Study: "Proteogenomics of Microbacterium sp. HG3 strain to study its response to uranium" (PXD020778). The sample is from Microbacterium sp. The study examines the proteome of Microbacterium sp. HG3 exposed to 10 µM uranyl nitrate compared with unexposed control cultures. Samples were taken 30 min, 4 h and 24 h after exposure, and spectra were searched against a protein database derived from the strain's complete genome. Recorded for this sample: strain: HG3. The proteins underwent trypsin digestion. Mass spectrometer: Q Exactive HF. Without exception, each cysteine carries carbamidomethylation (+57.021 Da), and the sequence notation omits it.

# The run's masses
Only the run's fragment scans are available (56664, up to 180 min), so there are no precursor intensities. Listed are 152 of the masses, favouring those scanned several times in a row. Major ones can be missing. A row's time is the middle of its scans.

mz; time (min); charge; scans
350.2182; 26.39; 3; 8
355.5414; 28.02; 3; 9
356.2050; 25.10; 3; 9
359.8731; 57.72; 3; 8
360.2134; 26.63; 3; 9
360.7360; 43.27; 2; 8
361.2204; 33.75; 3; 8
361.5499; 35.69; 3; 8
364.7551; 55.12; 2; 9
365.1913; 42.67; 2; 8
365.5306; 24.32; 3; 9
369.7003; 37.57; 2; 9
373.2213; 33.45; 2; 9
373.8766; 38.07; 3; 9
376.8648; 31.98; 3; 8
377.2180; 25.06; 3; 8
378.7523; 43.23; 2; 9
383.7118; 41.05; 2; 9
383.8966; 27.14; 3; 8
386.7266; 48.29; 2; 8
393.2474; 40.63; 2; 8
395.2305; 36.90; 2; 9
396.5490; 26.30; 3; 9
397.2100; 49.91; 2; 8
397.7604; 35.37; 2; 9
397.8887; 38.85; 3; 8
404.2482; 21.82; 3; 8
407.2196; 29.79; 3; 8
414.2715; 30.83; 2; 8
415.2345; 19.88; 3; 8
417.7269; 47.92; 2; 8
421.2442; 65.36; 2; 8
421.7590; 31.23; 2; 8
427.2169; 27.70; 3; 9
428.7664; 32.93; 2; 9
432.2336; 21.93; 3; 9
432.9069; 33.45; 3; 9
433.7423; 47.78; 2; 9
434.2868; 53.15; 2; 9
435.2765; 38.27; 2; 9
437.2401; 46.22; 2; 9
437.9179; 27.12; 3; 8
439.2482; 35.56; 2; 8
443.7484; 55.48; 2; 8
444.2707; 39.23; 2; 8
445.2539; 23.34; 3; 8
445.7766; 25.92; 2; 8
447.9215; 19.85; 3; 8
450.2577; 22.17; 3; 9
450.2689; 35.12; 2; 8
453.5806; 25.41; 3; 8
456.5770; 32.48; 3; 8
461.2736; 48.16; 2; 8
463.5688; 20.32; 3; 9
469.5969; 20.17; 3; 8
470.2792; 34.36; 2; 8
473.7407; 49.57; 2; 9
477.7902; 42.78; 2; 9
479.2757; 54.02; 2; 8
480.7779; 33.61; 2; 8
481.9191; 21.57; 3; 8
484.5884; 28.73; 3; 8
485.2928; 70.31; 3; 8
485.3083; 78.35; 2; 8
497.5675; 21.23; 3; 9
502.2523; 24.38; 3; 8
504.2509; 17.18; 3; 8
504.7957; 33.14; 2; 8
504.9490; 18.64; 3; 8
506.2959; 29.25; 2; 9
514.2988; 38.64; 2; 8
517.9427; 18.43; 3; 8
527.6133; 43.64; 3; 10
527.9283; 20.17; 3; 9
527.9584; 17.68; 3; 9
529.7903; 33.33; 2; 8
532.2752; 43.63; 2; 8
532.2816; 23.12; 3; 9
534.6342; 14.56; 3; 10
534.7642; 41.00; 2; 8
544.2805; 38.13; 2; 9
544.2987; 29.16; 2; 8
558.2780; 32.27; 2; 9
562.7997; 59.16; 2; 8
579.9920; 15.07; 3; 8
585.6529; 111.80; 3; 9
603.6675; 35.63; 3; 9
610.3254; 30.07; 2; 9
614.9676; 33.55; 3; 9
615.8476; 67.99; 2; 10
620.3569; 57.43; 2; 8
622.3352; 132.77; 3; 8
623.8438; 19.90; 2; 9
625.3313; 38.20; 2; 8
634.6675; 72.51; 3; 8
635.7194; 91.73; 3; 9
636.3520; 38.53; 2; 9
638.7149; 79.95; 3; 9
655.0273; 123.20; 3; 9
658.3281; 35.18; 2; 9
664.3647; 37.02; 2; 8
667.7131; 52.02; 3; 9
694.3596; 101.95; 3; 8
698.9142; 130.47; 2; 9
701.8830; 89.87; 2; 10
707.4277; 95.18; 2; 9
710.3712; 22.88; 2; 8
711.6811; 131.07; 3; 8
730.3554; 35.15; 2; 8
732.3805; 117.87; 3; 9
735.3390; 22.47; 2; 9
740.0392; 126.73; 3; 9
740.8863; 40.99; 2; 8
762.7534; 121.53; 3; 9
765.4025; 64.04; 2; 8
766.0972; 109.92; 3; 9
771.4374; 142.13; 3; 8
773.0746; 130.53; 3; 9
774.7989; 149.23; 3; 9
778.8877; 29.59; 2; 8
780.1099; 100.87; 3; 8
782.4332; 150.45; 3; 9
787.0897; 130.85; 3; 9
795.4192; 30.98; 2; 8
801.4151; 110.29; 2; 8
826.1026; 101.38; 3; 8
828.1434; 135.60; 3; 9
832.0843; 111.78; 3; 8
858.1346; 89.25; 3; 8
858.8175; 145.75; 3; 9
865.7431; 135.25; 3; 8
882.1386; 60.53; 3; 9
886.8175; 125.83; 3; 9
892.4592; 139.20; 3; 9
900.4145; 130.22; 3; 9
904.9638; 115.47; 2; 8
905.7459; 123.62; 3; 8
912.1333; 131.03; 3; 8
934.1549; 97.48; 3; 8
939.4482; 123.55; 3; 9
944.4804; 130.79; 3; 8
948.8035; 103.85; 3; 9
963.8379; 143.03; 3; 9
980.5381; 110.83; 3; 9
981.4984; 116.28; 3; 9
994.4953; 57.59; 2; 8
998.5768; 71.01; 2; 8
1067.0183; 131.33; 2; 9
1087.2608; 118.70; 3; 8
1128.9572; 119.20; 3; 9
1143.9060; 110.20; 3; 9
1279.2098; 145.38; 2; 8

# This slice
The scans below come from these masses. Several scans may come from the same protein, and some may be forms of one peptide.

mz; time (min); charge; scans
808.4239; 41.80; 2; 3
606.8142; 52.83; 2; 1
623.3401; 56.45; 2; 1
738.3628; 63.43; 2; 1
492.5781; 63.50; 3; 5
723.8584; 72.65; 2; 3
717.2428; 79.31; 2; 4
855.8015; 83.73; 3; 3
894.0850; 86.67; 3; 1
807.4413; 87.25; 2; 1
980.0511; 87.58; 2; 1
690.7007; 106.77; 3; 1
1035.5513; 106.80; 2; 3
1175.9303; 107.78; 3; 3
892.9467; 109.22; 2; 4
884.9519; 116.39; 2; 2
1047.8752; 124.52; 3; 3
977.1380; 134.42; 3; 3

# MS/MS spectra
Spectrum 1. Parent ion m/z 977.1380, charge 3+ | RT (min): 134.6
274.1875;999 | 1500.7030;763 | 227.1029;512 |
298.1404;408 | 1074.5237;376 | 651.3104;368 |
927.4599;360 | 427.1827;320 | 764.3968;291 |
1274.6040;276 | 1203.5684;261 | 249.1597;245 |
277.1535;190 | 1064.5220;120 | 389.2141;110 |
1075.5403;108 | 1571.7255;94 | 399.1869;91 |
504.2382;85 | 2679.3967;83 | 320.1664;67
Candidate: YLASTGIADTAFFAPEAEFYIFDDVR
Certainty: almost certain
Protein: a variant or close relative of Type I glutamate--ammonia ligase (glnA, A0ACD4BAB0, Microbacterium maritypicum)
Interpreted peaks:
274.1875  y2
389.2141  y3
504.2382  y4
651.3104  y5
764.3968  y6
927.4599  y7
1074.5237  y8
1203.5684  y9
1274.6040  y10
1500.7030  y12
1571.7255  y13
277.1535  b2
1064.5220  b11
249.1597  a2
227.1029  PE internal
298.1404  APE internal
427.1827  PEAE internal

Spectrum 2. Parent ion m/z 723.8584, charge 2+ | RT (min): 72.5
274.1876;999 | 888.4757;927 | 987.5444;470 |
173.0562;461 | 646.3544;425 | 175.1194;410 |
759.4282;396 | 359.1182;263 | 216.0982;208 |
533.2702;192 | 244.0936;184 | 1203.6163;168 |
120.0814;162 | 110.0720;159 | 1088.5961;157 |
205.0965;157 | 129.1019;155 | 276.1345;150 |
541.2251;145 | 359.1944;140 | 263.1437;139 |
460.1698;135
Candidate: DGADTVELLSGDVR
Certainty: almost certain
Interpreted peaks:
175.1194  y1
274.1876  y2
533.2702  y5
646.3544  y6
759.4282  y7
888.4757  y8
987.5444  y9
1088.5961  y10
1203.6163  y11
173.0562  b2
244.0936  b3
359.1182  b4
460.1698  b5
541.2251  b6-H2O
216.0982  a3

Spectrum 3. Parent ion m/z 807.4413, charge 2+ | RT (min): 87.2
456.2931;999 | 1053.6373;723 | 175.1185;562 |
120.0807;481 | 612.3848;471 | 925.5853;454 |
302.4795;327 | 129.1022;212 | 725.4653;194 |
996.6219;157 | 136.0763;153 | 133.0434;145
Candidate: ASCELGASLLGVPALR
Certainty: more likely than not
Could also be: ASCELGASILGVPALR [less likely]
The sequence fits with Ile and with Leu.
Interpreted peaks for the leading candidate:
175.1185  y1
456.2931  y4
612.3848  y6
725.4653  y7
925.5853  y9
996.6219  y10
1053.6373  y11
133.0434  imm C(cam)

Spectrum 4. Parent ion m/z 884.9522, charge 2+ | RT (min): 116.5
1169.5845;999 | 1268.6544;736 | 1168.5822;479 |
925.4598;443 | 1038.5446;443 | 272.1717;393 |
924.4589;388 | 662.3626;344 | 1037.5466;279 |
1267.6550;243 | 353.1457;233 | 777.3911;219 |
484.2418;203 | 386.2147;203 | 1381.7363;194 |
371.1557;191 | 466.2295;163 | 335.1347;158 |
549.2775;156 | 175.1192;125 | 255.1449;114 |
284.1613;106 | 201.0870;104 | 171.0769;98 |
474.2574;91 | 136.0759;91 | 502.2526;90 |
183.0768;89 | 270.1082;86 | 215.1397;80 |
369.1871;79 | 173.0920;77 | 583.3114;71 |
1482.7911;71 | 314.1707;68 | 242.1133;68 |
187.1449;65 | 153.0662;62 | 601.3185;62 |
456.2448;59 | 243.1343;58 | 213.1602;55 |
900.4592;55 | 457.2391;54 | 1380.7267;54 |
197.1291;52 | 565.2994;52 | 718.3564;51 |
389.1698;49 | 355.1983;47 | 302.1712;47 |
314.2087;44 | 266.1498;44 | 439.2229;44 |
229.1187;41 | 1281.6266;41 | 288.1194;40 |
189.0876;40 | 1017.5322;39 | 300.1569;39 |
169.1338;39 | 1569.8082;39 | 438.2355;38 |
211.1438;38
Candidate: EASTLVMLFDIYNPR
Certainty: about even
Could also be: EASTLVMIFDIYNPR [about even]
The sequence fits with Ile and with Leu.
Protein: Type I glutamate--ammonia ligase (glnA, A0ACD4BAB0, Microbacterium maritypicum)
Interpreted peaks for the leading candidate:
175.1192  y1
272.1717  y2
386.2147  y3
549.2775  y4
662.3626  y5
777.3911  y6
924.4589  y7
1037.5466  y8
1168.5822  y9
1267.6550  y10
1380.7267  y11
201.0870  b2
288.1194  b3
389.1698  b4
502.2526  b5
601.3185  b6
255.1449  y2-NH3
369.1871  y3-NH3
183.0768  b2-H2O
270.1082  b3-H2O
371.1557  b4-H2O
484.2418  b5-H2O
583.3114  b6-H2O
173.0920  a2
474.2574  a5
171.0769  ST-H2O internal
187.1449  TL-CO internal
189.0876  ST internal
197.1291  TL-H2O internal
213.1602  LV internal
215.1397  TL internal
229.1187  DI internal
284.1613  STL-H2O internal
302.1712  STL internal
314.2087  TLV internal
136.0759  imm Y
925.4598  y7 isotope

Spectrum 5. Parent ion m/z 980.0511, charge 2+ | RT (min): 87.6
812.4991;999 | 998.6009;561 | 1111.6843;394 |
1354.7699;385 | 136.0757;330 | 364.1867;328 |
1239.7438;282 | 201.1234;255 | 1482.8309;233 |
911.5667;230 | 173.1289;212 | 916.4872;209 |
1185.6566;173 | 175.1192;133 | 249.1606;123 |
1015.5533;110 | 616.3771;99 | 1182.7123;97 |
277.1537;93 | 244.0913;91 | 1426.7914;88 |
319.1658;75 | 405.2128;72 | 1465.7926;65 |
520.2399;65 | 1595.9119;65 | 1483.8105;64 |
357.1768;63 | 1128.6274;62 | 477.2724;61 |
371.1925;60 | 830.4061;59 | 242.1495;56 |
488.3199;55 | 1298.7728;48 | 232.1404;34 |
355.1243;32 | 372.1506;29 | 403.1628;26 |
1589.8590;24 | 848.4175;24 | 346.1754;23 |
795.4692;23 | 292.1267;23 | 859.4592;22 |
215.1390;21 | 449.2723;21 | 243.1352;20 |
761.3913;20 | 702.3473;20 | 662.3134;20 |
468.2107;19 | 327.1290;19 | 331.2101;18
Candidate: TVYLQDGALSVPVGATLVR
Certainty: almost certain
Interpreted peaks:
175.1192  y1
488.3199  y4
616.3771  y6
812.4991  y8
911.5667  y9
998.6009  y10
1111.6843  y11
1182.7123  y12
1239.7438  y13
1354.7699  y14
1482.8309  y15
1595.9119  y16
201.1234  b2
364.1867  b3
477.2724  b4
848.4175  b8
795.4692  y8-NH3
1465.7926  y15-NH3
346.1754  b3-H2O
702.3473  b6-H2O
830.4061  b8-H2O
173.1289  a2
215.1390  TL internal
242.1495  LQ internal
244.0913  QD internal
249.1606  YL-CO internal
277.1537  YL internal
357.1768  LQD internal
372.1506  QDGA internal
405.2128  YLQ internal
520.2399  YLQD internal
136.0757  imm Y
Probable second peptide in the scan: LEQYAGLGLVGGATGELVGR [z=2] - y2 232.1404, b2 243.1352, y3 331.2101, b3 371.1925, b6 662.3134, y9 859.4592, y10 916.4872, y11 1015.5533, y13 1185.6566, y17 1589.8590

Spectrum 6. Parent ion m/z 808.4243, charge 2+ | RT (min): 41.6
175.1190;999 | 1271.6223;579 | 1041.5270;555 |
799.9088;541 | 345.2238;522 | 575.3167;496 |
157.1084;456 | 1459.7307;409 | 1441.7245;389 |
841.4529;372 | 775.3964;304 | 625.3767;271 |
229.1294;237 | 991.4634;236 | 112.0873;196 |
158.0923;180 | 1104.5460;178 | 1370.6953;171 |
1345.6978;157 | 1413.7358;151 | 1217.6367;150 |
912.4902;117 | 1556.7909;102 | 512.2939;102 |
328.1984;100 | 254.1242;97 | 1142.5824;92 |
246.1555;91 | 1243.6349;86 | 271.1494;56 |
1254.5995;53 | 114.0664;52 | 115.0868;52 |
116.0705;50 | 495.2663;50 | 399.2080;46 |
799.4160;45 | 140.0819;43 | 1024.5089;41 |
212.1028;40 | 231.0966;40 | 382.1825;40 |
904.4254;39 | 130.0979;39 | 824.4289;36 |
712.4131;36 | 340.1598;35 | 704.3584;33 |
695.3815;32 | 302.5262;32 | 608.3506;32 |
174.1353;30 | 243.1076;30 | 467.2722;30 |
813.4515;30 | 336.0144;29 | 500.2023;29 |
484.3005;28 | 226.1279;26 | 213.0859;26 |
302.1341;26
Candidate: RNQLISEAETEVAR
Certainty: almost certain
Interpreted peaks:
175.1190  y1
246.1555  y2
345.2238  y3
575.3167  y5
704.3584  y6
775.3964  y7
904.4254  y8
991.4634  y9
1104.5460  y10
1217.6367  y11
1345.6978  y12
1459.7307  y13
271.1494  b2
399.2080  b3
512.2939  b4
625.3767  b5
712.4131  b6
841.4529  b7
912.4902  b8
1041.5270  b9
1142.5824  b10
1271.6223  b11
1370.6953  b12
1441.7245  b13
157.1084  y1-H2O
158.0923  y1-NH3
229.1294  y2-NH3
328.1984  y3-NH3
254.1242  b2-NH3
382.1825  b3-NH3
495.2663  b4-NH3
608.3506  b5-NH3
695.3815  b6-NH3
824.4289  b7-NH3
1024.5089  b9-NH3
1254.5995  b11-NH3
484.3005  a4
1243.6349  a11
1413.7358  a13
799.4160  precursor-H2O 2+
799.9088  precursor-NH3 2+
213.0859  ET-H2O internal
231.0966  ET internal
243.1076  NQ internal
302.1341  AET internal
112.0873  imm R-NH3

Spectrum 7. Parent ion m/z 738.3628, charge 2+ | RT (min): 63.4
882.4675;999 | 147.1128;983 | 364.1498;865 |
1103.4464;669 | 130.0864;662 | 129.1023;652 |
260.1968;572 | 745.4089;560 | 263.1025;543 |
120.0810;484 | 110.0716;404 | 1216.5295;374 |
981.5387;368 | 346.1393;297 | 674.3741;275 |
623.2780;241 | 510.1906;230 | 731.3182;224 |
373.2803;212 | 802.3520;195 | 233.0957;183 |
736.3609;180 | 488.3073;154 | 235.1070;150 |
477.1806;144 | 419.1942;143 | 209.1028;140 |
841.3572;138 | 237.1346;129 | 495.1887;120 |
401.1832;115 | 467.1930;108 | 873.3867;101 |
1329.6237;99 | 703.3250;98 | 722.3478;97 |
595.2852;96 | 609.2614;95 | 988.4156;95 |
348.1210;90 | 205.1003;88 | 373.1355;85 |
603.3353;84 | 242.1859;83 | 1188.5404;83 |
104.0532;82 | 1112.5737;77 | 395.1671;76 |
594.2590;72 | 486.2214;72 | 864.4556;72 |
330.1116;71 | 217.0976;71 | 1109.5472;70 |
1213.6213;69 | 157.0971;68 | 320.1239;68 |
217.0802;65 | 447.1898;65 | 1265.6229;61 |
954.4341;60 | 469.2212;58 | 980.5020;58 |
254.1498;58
Candidate: FDTMVHAADDILK
Certainty: almost certain
Protein: Type I glutamate--ammonia ligase (glnA, A0ACD4BAB0, Microbacterium maritypicum)
Interpreted peaks:
147.1128  y1
260.1968  y2
373.2803  y3
488.3073  y4
603.3353  y5
674.3741  y6
745.4089  y7
882.4675  y8
981.5387  y9
1112.5737  y10
1213.6213  y11
263.1025  b2
364.1498  b3
495.1887  b4
594.2590  b5
731.3182  b6
802.3520  b7
873.3867  b8
988.4156  b9
1103.4464  b10
1216.5295  b11
1329.6237  b12
129.1023  y1-H2O
130.0864  y1-NH3
242.1859  y2-H2O
864.4556  y8-H2O
346.1393  b3-H2O
477.1806  b4-H2O
235.1070  a2
467.1930  a4
703.3250  a6
1188.5404  a11
205.1003  TM-CO internal
209.1028  HA internal
217.0802  DT internal
233.0957  TM internal
237.1346  VH internal
330.1116  DTM-H2O internal
348.1210  DTM internal
373.1355  AADD internal
395.1671  HAAD internal
447.1898  DTMV internal
469.2212  TMVH internal
104.0532  imm M
110.0716  imm H
120.0810  imm F

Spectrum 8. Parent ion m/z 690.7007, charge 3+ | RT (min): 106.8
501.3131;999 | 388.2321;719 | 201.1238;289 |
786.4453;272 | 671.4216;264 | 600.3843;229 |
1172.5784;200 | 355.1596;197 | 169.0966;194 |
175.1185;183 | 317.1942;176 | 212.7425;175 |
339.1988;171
Candidate: IGPAPAADSYLDIDAVIAAAR
Certainty: highly likely
Interpreted peaks:
175.1185  y1
317.1942  y3
388.2321  y4
501.3131  y5
600.3843  y6
671.4216  y7
786.4453  y8
339.1988  b4
169.0966  PA internal
355.1596  PAAD internal

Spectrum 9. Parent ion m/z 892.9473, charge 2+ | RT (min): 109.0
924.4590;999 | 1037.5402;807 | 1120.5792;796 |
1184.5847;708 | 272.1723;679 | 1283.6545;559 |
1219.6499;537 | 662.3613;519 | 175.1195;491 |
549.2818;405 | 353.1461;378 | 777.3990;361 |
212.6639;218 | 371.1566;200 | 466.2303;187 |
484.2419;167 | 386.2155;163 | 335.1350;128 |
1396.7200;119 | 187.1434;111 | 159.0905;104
Candidate: EASTLVM(+15.99)LFDIYNPR
Certainty: about even
Could also be: EASTLVM(+15.99)IFDIYNPR [about even]
The sequence fits with Ile and with Leu.
Protein: Type I glutamate--ammonia ligase (glnA, A0ACD4BAB0, Microbacterium maritypicum)
Interpreted peaks for the leading candidate:
175.1195  y1
272.1723  y2
386.2155  y3
549.2818  y4
662.3613  y5
777.3990  y6
924.4590  y7
1037.5402  y8
1184.5847  y9
1283.6545  y10
1396.7200  y11
1120.5792  y9-CH4SO
1219.6499  y10-CH4SO
371.1566  b4-H2O
484.2419  b5-H2O

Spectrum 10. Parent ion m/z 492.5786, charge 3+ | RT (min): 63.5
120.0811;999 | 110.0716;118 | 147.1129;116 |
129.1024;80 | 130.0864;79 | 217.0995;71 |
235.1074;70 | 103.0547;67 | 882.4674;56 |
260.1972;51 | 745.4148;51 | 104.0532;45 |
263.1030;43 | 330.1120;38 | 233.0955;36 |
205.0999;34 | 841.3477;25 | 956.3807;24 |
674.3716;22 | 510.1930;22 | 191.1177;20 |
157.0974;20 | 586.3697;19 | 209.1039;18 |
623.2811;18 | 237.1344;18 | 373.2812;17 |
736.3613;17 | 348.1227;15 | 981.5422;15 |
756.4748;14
Same neutral mass as scan 7, in a different charge state and at about the same time. Recurring here: that scan's b2, y1, y2, y3, y6, y7, y8 and y9.
Candidate: FDTMVHAADDILK
Certainty: almost certain
Protein: Type I glutamate--ammonia ligase (glnA, A0ACD4BAB0, Microbacterium maritypicum)
Interpreted peaks:
147.1129  y1
260.1972  y2
373.2812  y3
674.3716  y6
745.4148  y7
882.4674  y8
981.5422  y9
263.1030  b2
129.1024  y1-H2O
130.0864  y1-NH3
235.1074  a2
205.0999  TM-CO internal
209.1039  HA internal
233.0955  TM internal
237.1344  VH internal
330.1120  DTM-H2O internal
348.1227  DTM internal
104.0532  imm M
110.0716  imm H
120.0811  imm F

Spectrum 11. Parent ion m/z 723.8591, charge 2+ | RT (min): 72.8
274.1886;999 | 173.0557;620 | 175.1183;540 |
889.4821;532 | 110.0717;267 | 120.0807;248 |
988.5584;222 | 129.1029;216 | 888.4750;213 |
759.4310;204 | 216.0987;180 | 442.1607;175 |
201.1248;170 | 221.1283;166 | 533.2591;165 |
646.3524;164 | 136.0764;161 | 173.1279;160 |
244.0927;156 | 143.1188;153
Same precursor as scan 2 and at about the same time. Recurring here: scan 2's b2, b3, y1, y2, y5, y6, y7 and y8.
Candidate: DGADTVELLSGDVR
Certainty: almost certain
Interpreted peaks:
175.1183  y1
274.1886  y2
533.2591  y5
646.3524  y6
759.4310  y7
888.4750  y8
173.0557  b2
244.0927  b3
442.1607  b5-H2O
216.0987  a3
173.1279  TV-CO internal
201.1248  TV internal

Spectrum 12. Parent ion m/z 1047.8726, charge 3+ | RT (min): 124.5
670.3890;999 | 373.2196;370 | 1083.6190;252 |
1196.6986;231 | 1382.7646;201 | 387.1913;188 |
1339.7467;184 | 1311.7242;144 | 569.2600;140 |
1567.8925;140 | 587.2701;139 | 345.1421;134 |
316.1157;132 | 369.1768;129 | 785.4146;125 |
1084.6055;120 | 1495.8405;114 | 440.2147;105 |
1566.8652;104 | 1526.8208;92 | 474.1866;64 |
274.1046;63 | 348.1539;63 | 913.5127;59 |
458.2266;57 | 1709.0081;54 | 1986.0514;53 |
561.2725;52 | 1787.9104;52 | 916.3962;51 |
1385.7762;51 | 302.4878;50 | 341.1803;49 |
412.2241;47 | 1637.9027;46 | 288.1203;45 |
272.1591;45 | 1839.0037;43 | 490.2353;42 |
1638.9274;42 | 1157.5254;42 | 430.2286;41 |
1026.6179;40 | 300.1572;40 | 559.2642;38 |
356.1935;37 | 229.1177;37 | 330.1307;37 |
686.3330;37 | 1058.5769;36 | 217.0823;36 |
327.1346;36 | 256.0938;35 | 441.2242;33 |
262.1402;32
Candidate: LGTDAEVDDVAAFEAAALADIGLKDPTVPTR
Certainty: almost certain
Interpreted peaks:
373.2196  y3
670.3890  y6
785.4146  y7
913.5127  y8
1083.6190  y10
1196.6986  y11
1311.7242  y12
1382.7646  y13
1495.8405  y14
1566.8652  y15
1637.9027  y16
272.1591  b3
387.1913  b4
458.2266  b5
587.2701  b6
686.3330  b7
916.3962  b9
1157.5254  b12
356.1935  y3-NH3
369.1768  b4-H2O
440.2147  b5-H2O
569.2600  b6-H2O
430.2286  a5
217.0823  TD internal
229.1177  EV internal
256.0938  GTD-H2O internal
274.1046  GTD internal
288.1203  TDA internal
300.1572  AEV internal
316.1157  DAE internal
330.1307  VDD internal
341.1803  KDP internal
345.1421  GTDA internal
348.1539  AFE internal

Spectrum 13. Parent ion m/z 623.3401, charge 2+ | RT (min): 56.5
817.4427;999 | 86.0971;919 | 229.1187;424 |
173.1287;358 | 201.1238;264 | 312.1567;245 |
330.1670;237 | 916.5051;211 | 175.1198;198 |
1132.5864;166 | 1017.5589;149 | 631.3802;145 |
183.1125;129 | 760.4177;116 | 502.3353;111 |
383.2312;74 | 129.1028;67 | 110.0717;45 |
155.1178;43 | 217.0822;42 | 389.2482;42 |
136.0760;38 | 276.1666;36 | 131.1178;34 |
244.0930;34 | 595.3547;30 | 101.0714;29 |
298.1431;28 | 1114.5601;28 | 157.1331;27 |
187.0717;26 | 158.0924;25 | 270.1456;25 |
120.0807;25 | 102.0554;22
Candidate: IDTVGEEILTR
Certainty: almost certain
Protein: Alanine racemase (NMQ05_08400, A0ACD4BA76, Microbacterium maritypicum)
Interpreted peaks:
175.1198  y1
276.1666  y2
389.2482  y3
502.3353  y4
631.3802  y5
760.4177  y6
817.4427  y7
916.5051  y8
1017.5589  y9
1132.5864  y10
229.1187  b2
330.1670  b3
158.0924  y1-NH3
312.1567  b3-H2O
201.1238  a2
187.0717  GE internal
217.0822  DT internal
86.0971  imm L/I
102.0554  imm E

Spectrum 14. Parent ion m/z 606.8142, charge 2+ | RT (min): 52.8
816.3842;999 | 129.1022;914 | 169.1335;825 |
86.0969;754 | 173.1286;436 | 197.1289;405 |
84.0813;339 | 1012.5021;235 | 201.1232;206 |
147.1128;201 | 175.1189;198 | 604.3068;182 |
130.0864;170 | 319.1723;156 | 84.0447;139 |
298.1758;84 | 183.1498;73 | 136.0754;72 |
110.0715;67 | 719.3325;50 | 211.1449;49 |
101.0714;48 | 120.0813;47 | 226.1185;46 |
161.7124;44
Candidate: SLPVPDGLDGSR
Certainty: almost certain
Interpreted peaks:
175.1189  y1
319.1723  y3
604.3068  y6
719.3325  y7
816.3842  y8
1012.5021  y10
201.1232  b2
298.1758  b3
173.1286  a2
169.1335  PV-CO internal
183.1498  LP-CO internal
197.1289  PV internal
211.1449  LP internal
86.0969  imm L/I

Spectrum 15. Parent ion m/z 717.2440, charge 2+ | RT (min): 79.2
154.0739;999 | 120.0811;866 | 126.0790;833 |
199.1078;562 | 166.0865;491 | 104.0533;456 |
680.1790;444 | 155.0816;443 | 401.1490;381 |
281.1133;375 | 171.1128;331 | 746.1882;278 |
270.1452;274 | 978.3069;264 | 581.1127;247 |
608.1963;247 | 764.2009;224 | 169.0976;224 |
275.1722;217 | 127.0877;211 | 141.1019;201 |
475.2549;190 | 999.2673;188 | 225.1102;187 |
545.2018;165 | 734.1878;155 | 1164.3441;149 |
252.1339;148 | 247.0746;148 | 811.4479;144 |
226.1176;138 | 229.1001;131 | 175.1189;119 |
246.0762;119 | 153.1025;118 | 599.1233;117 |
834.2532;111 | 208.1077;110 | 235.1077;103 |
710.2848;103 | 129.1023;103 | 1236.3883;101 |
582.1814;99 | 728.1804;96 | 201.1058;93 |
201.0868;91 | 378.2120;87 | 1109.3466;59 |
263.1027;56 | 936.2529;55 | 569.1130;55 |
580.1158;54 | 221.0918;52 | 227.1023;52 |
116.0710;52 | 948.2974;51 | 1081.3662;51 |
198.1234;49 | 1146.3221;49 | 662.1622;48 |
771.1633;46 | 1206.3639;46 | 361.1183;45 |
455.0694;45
Candidate: no confident match

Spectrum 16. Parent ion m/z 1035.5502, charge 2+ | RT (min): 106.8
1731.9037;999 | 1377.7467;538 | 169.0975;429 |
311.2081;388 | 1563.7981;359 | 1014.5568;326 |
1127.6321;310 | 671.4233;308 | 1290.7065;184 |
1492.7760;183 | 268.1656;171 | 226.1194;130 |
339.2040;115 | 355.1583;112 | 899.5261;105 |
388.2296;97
Same neutral mass as scan 8, in a different charge state and at about the same time. Recurring here: that scan's b4, y4 and y7.
Candidate: IGPAPAADSYLDIDAVIAAAR
Certainty: almost certain
Interpreted peaks:
388.2296  y4
671.4233  y7
899.5261  y9
1014.5568  y10
1127.6321  y11
1290.7065  y12
1377.7467  y13
1492.7760  y14
1563.7981  y15
1731.9037  y17
268.1656  b3
339.2040  b4
311.2081  a4
169.0975  PA internal
226.1194  GPA internal

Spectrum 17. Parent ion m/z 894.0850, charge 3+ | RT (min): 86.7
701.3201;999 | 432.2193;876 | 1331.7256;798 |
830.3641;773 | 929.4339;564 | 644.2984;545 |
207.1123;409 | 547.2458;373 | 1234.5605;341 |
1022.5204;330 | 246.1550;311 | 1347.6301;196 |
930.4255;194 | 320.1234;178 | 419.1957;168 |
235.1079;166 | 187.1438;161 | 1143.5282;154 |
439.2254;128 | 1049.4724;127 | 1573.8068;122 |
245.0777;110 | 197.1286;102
Candidate: SFDEIKEEANAVGFDVVEGPN(+0.98)GEAR
Certainty: almost certain
Interpreted peaks:
246.1550  y2
432.2193  y4
547.2458  y5
644.2984  y6
701.3201  y7
830.3641  y8
929.4339  y9
1143.5282  y11
1347.6301  y13
235.1079  b2
1049.4724  b9
1234.5605  b11
207.1123  a2
245.0777  DE internal
320.1234  GFD internal
419.1957  VGFD internal

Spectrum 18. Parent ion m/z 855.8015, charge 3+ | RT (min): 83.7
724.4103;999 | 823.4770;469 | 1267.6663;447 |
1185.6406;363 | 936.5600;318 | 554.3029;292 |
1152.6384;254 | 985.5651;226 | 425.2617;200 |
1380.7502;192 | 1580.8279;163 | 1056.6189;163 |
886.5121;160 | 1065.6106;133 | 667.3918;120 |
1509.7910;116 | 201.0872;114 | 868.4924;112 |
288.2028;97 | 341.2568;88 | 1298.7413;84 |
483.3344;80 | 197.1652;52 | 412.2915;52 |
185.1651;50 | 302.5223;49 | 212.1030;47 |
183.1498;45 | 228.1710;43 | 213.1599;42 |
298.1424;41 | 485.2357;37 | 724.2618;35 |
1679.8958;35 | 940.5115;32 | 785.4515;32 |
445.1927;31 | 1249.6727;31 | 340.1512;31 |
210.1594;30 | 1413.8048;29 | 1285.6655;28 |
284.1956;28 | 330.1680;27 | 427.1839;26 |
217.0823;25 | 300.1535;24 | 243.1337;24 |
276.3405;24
Candidate: KVLAASGGTTVAEIDSELVGIEHLR
Certainty: almost certain
Interpreted peaks:
288.2028  y2
425.2617  y3
554.3029  y4
667.3918  y5
724.4103  y6
823.4770  y7
936.5600  y8
1065.6106  y9
1152.6384  y10
1267.6663  y11
1380.7502  y12
1509.7910  y13
1580.8279  y14
1679.8958  y15
228.1710  b2
341.2568  b3
412.2915  b4
483.3344  b5
785.4515  b9
985.5651  b11
1185.6406  b13
1298.7413  b14
210.1594  b2-H2O
868.4924  b10-H2O
185.1651  VL-CO internal
201.0872  AE internal
213.1599  VL internal
217.0823  SE internal
243.1337  EI internal
284.1956  VLA internal
300.1535  VAE internal
330.1680  SEL internal
445.1927  EIDS internal

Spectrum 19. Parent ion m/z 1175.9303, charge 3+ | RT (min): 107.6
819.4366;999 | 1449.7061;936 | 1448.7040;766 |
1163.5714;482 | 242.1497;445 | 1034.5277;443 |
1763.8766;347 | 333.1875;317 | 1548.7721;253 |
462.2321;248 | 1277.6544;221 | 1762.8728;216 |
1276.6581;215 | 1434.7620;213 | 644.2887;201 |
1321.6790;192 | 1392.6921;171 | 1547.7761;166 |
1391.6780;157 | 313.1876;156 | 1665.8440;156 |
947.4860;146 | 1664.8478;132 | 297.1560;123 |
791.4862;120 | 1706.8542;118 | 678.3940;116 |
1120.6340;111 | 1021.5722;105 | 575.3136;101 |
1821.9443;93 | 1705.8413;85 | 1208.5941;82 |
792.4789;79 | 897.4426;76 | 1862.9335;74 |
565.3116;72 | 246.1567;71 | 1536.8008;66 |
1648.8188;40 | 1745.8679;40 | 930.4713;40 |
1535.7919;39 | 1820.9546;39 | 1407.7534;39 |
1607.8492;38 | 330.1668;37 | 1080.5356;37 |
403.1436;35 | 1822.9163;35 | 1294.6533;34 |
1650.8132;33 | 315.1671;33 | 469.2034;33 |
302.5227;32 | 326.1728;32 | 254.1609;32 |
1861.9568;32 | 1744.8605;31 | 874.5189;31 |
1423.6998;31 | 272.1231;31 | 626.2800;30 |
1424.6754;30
Candidate: LQASEDPRPDVIITEVGGTVGDIESQPFLESAR
Certainty: almost certain
Interpreted peaks:
246.1567  y2
333.1875  y3
462.2321  y4
575.3136  y5
819.4366  y7
947.4860  y8
1034.5277  y9
1163.5714  y10
1276.6581  y11
1391.6780  y12
1448.7040  y13
1547.7761  y14
1648.8188  y15
1705.8413  y16
1762.8728  y17
1706.8542  y32 2+
242.1497  b2
313.1876  b3
644.2887  b6
897.4426  b8
1208.5941  b11
1321.6790  b12
1434.7620  b13
1664.8478  b15
1820.9546  b17
930.4713  y8-NH3
1744.8605  y17-H2O
626.2800  b6-H2O
254.1609  PR internal
272.1231  VGD internal
315.1671  VGGT internal
330.1668  TEV internal
403.1436  ASED internal
565.3116  PRPDV internal
678.3940  PRPDVI internal
1277.6544  y11 isotope
1392.6921  y12 isotope
1449.7061  y13 isotope
1548.7721  y14 isotope
1665.8440  b15 isotope
1745.8679  y17-H2O isotope
1763.8766  y17 isotope

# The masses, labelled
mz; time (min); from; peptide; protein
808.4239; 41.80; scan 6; RNQLISEAETEVAR; -
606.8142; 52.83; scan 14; SLPVPDGLDGSR; -
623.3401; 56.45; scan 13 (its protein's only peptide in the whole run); IDTVGEEILTR; Alanine racemase (A0ACD4BA76) (rests on one peptide)
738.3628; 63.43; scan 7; FDTMVHAADDILK; glnA
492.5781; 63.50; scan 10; FDTMVHAADDILK; glnA
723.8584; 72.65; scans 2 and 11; DGADTVELLSGDVR; -
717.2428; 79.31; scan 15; unassigned; -
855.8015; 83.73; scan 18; KVLAASGGTTVAEIDSELVGIEHLR; -
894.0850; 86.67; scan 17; SFDEIKEEANAVGFDVVEGPN(+0.98)GEAR; -
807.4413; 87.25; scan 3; ASCELGASLLGVPALR (I or L uncertain); -
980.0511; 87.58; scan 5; TVYLQDGALSVPVGATLVR; -
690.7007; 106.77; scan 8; IGPAPAADSYLDIDAVIAAAR; -
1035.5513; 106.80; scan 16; IGPAPAADSYLDIDAVIAAAR; -
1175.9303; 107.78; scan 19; LQASEDPRPDVIITEVGGTVGDIESQPFLESAR; -
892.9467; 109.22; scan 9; EASTLVM(+15.99)LFDIYNPR (I or L uncertain); glnA
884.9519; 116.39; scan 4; EASTLVMLFDIYNPR (I or L uncertain); glnA
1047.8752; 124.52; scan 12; LGTDAEVDDVAAFEAAALADIGLKDPTVPTR; -
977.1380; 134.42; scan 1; YLASTGIADTAFFAPEAEFYIFDDVR; a variant or close relative of glnA

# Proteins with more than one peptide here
- Scans 1, 4, 7, 9 and 10: 3 peptides of Type I glutamate--ammonia ligase (glnA, A0ACD4BAB0, Microbacterium maritypicum) or of its close relatives.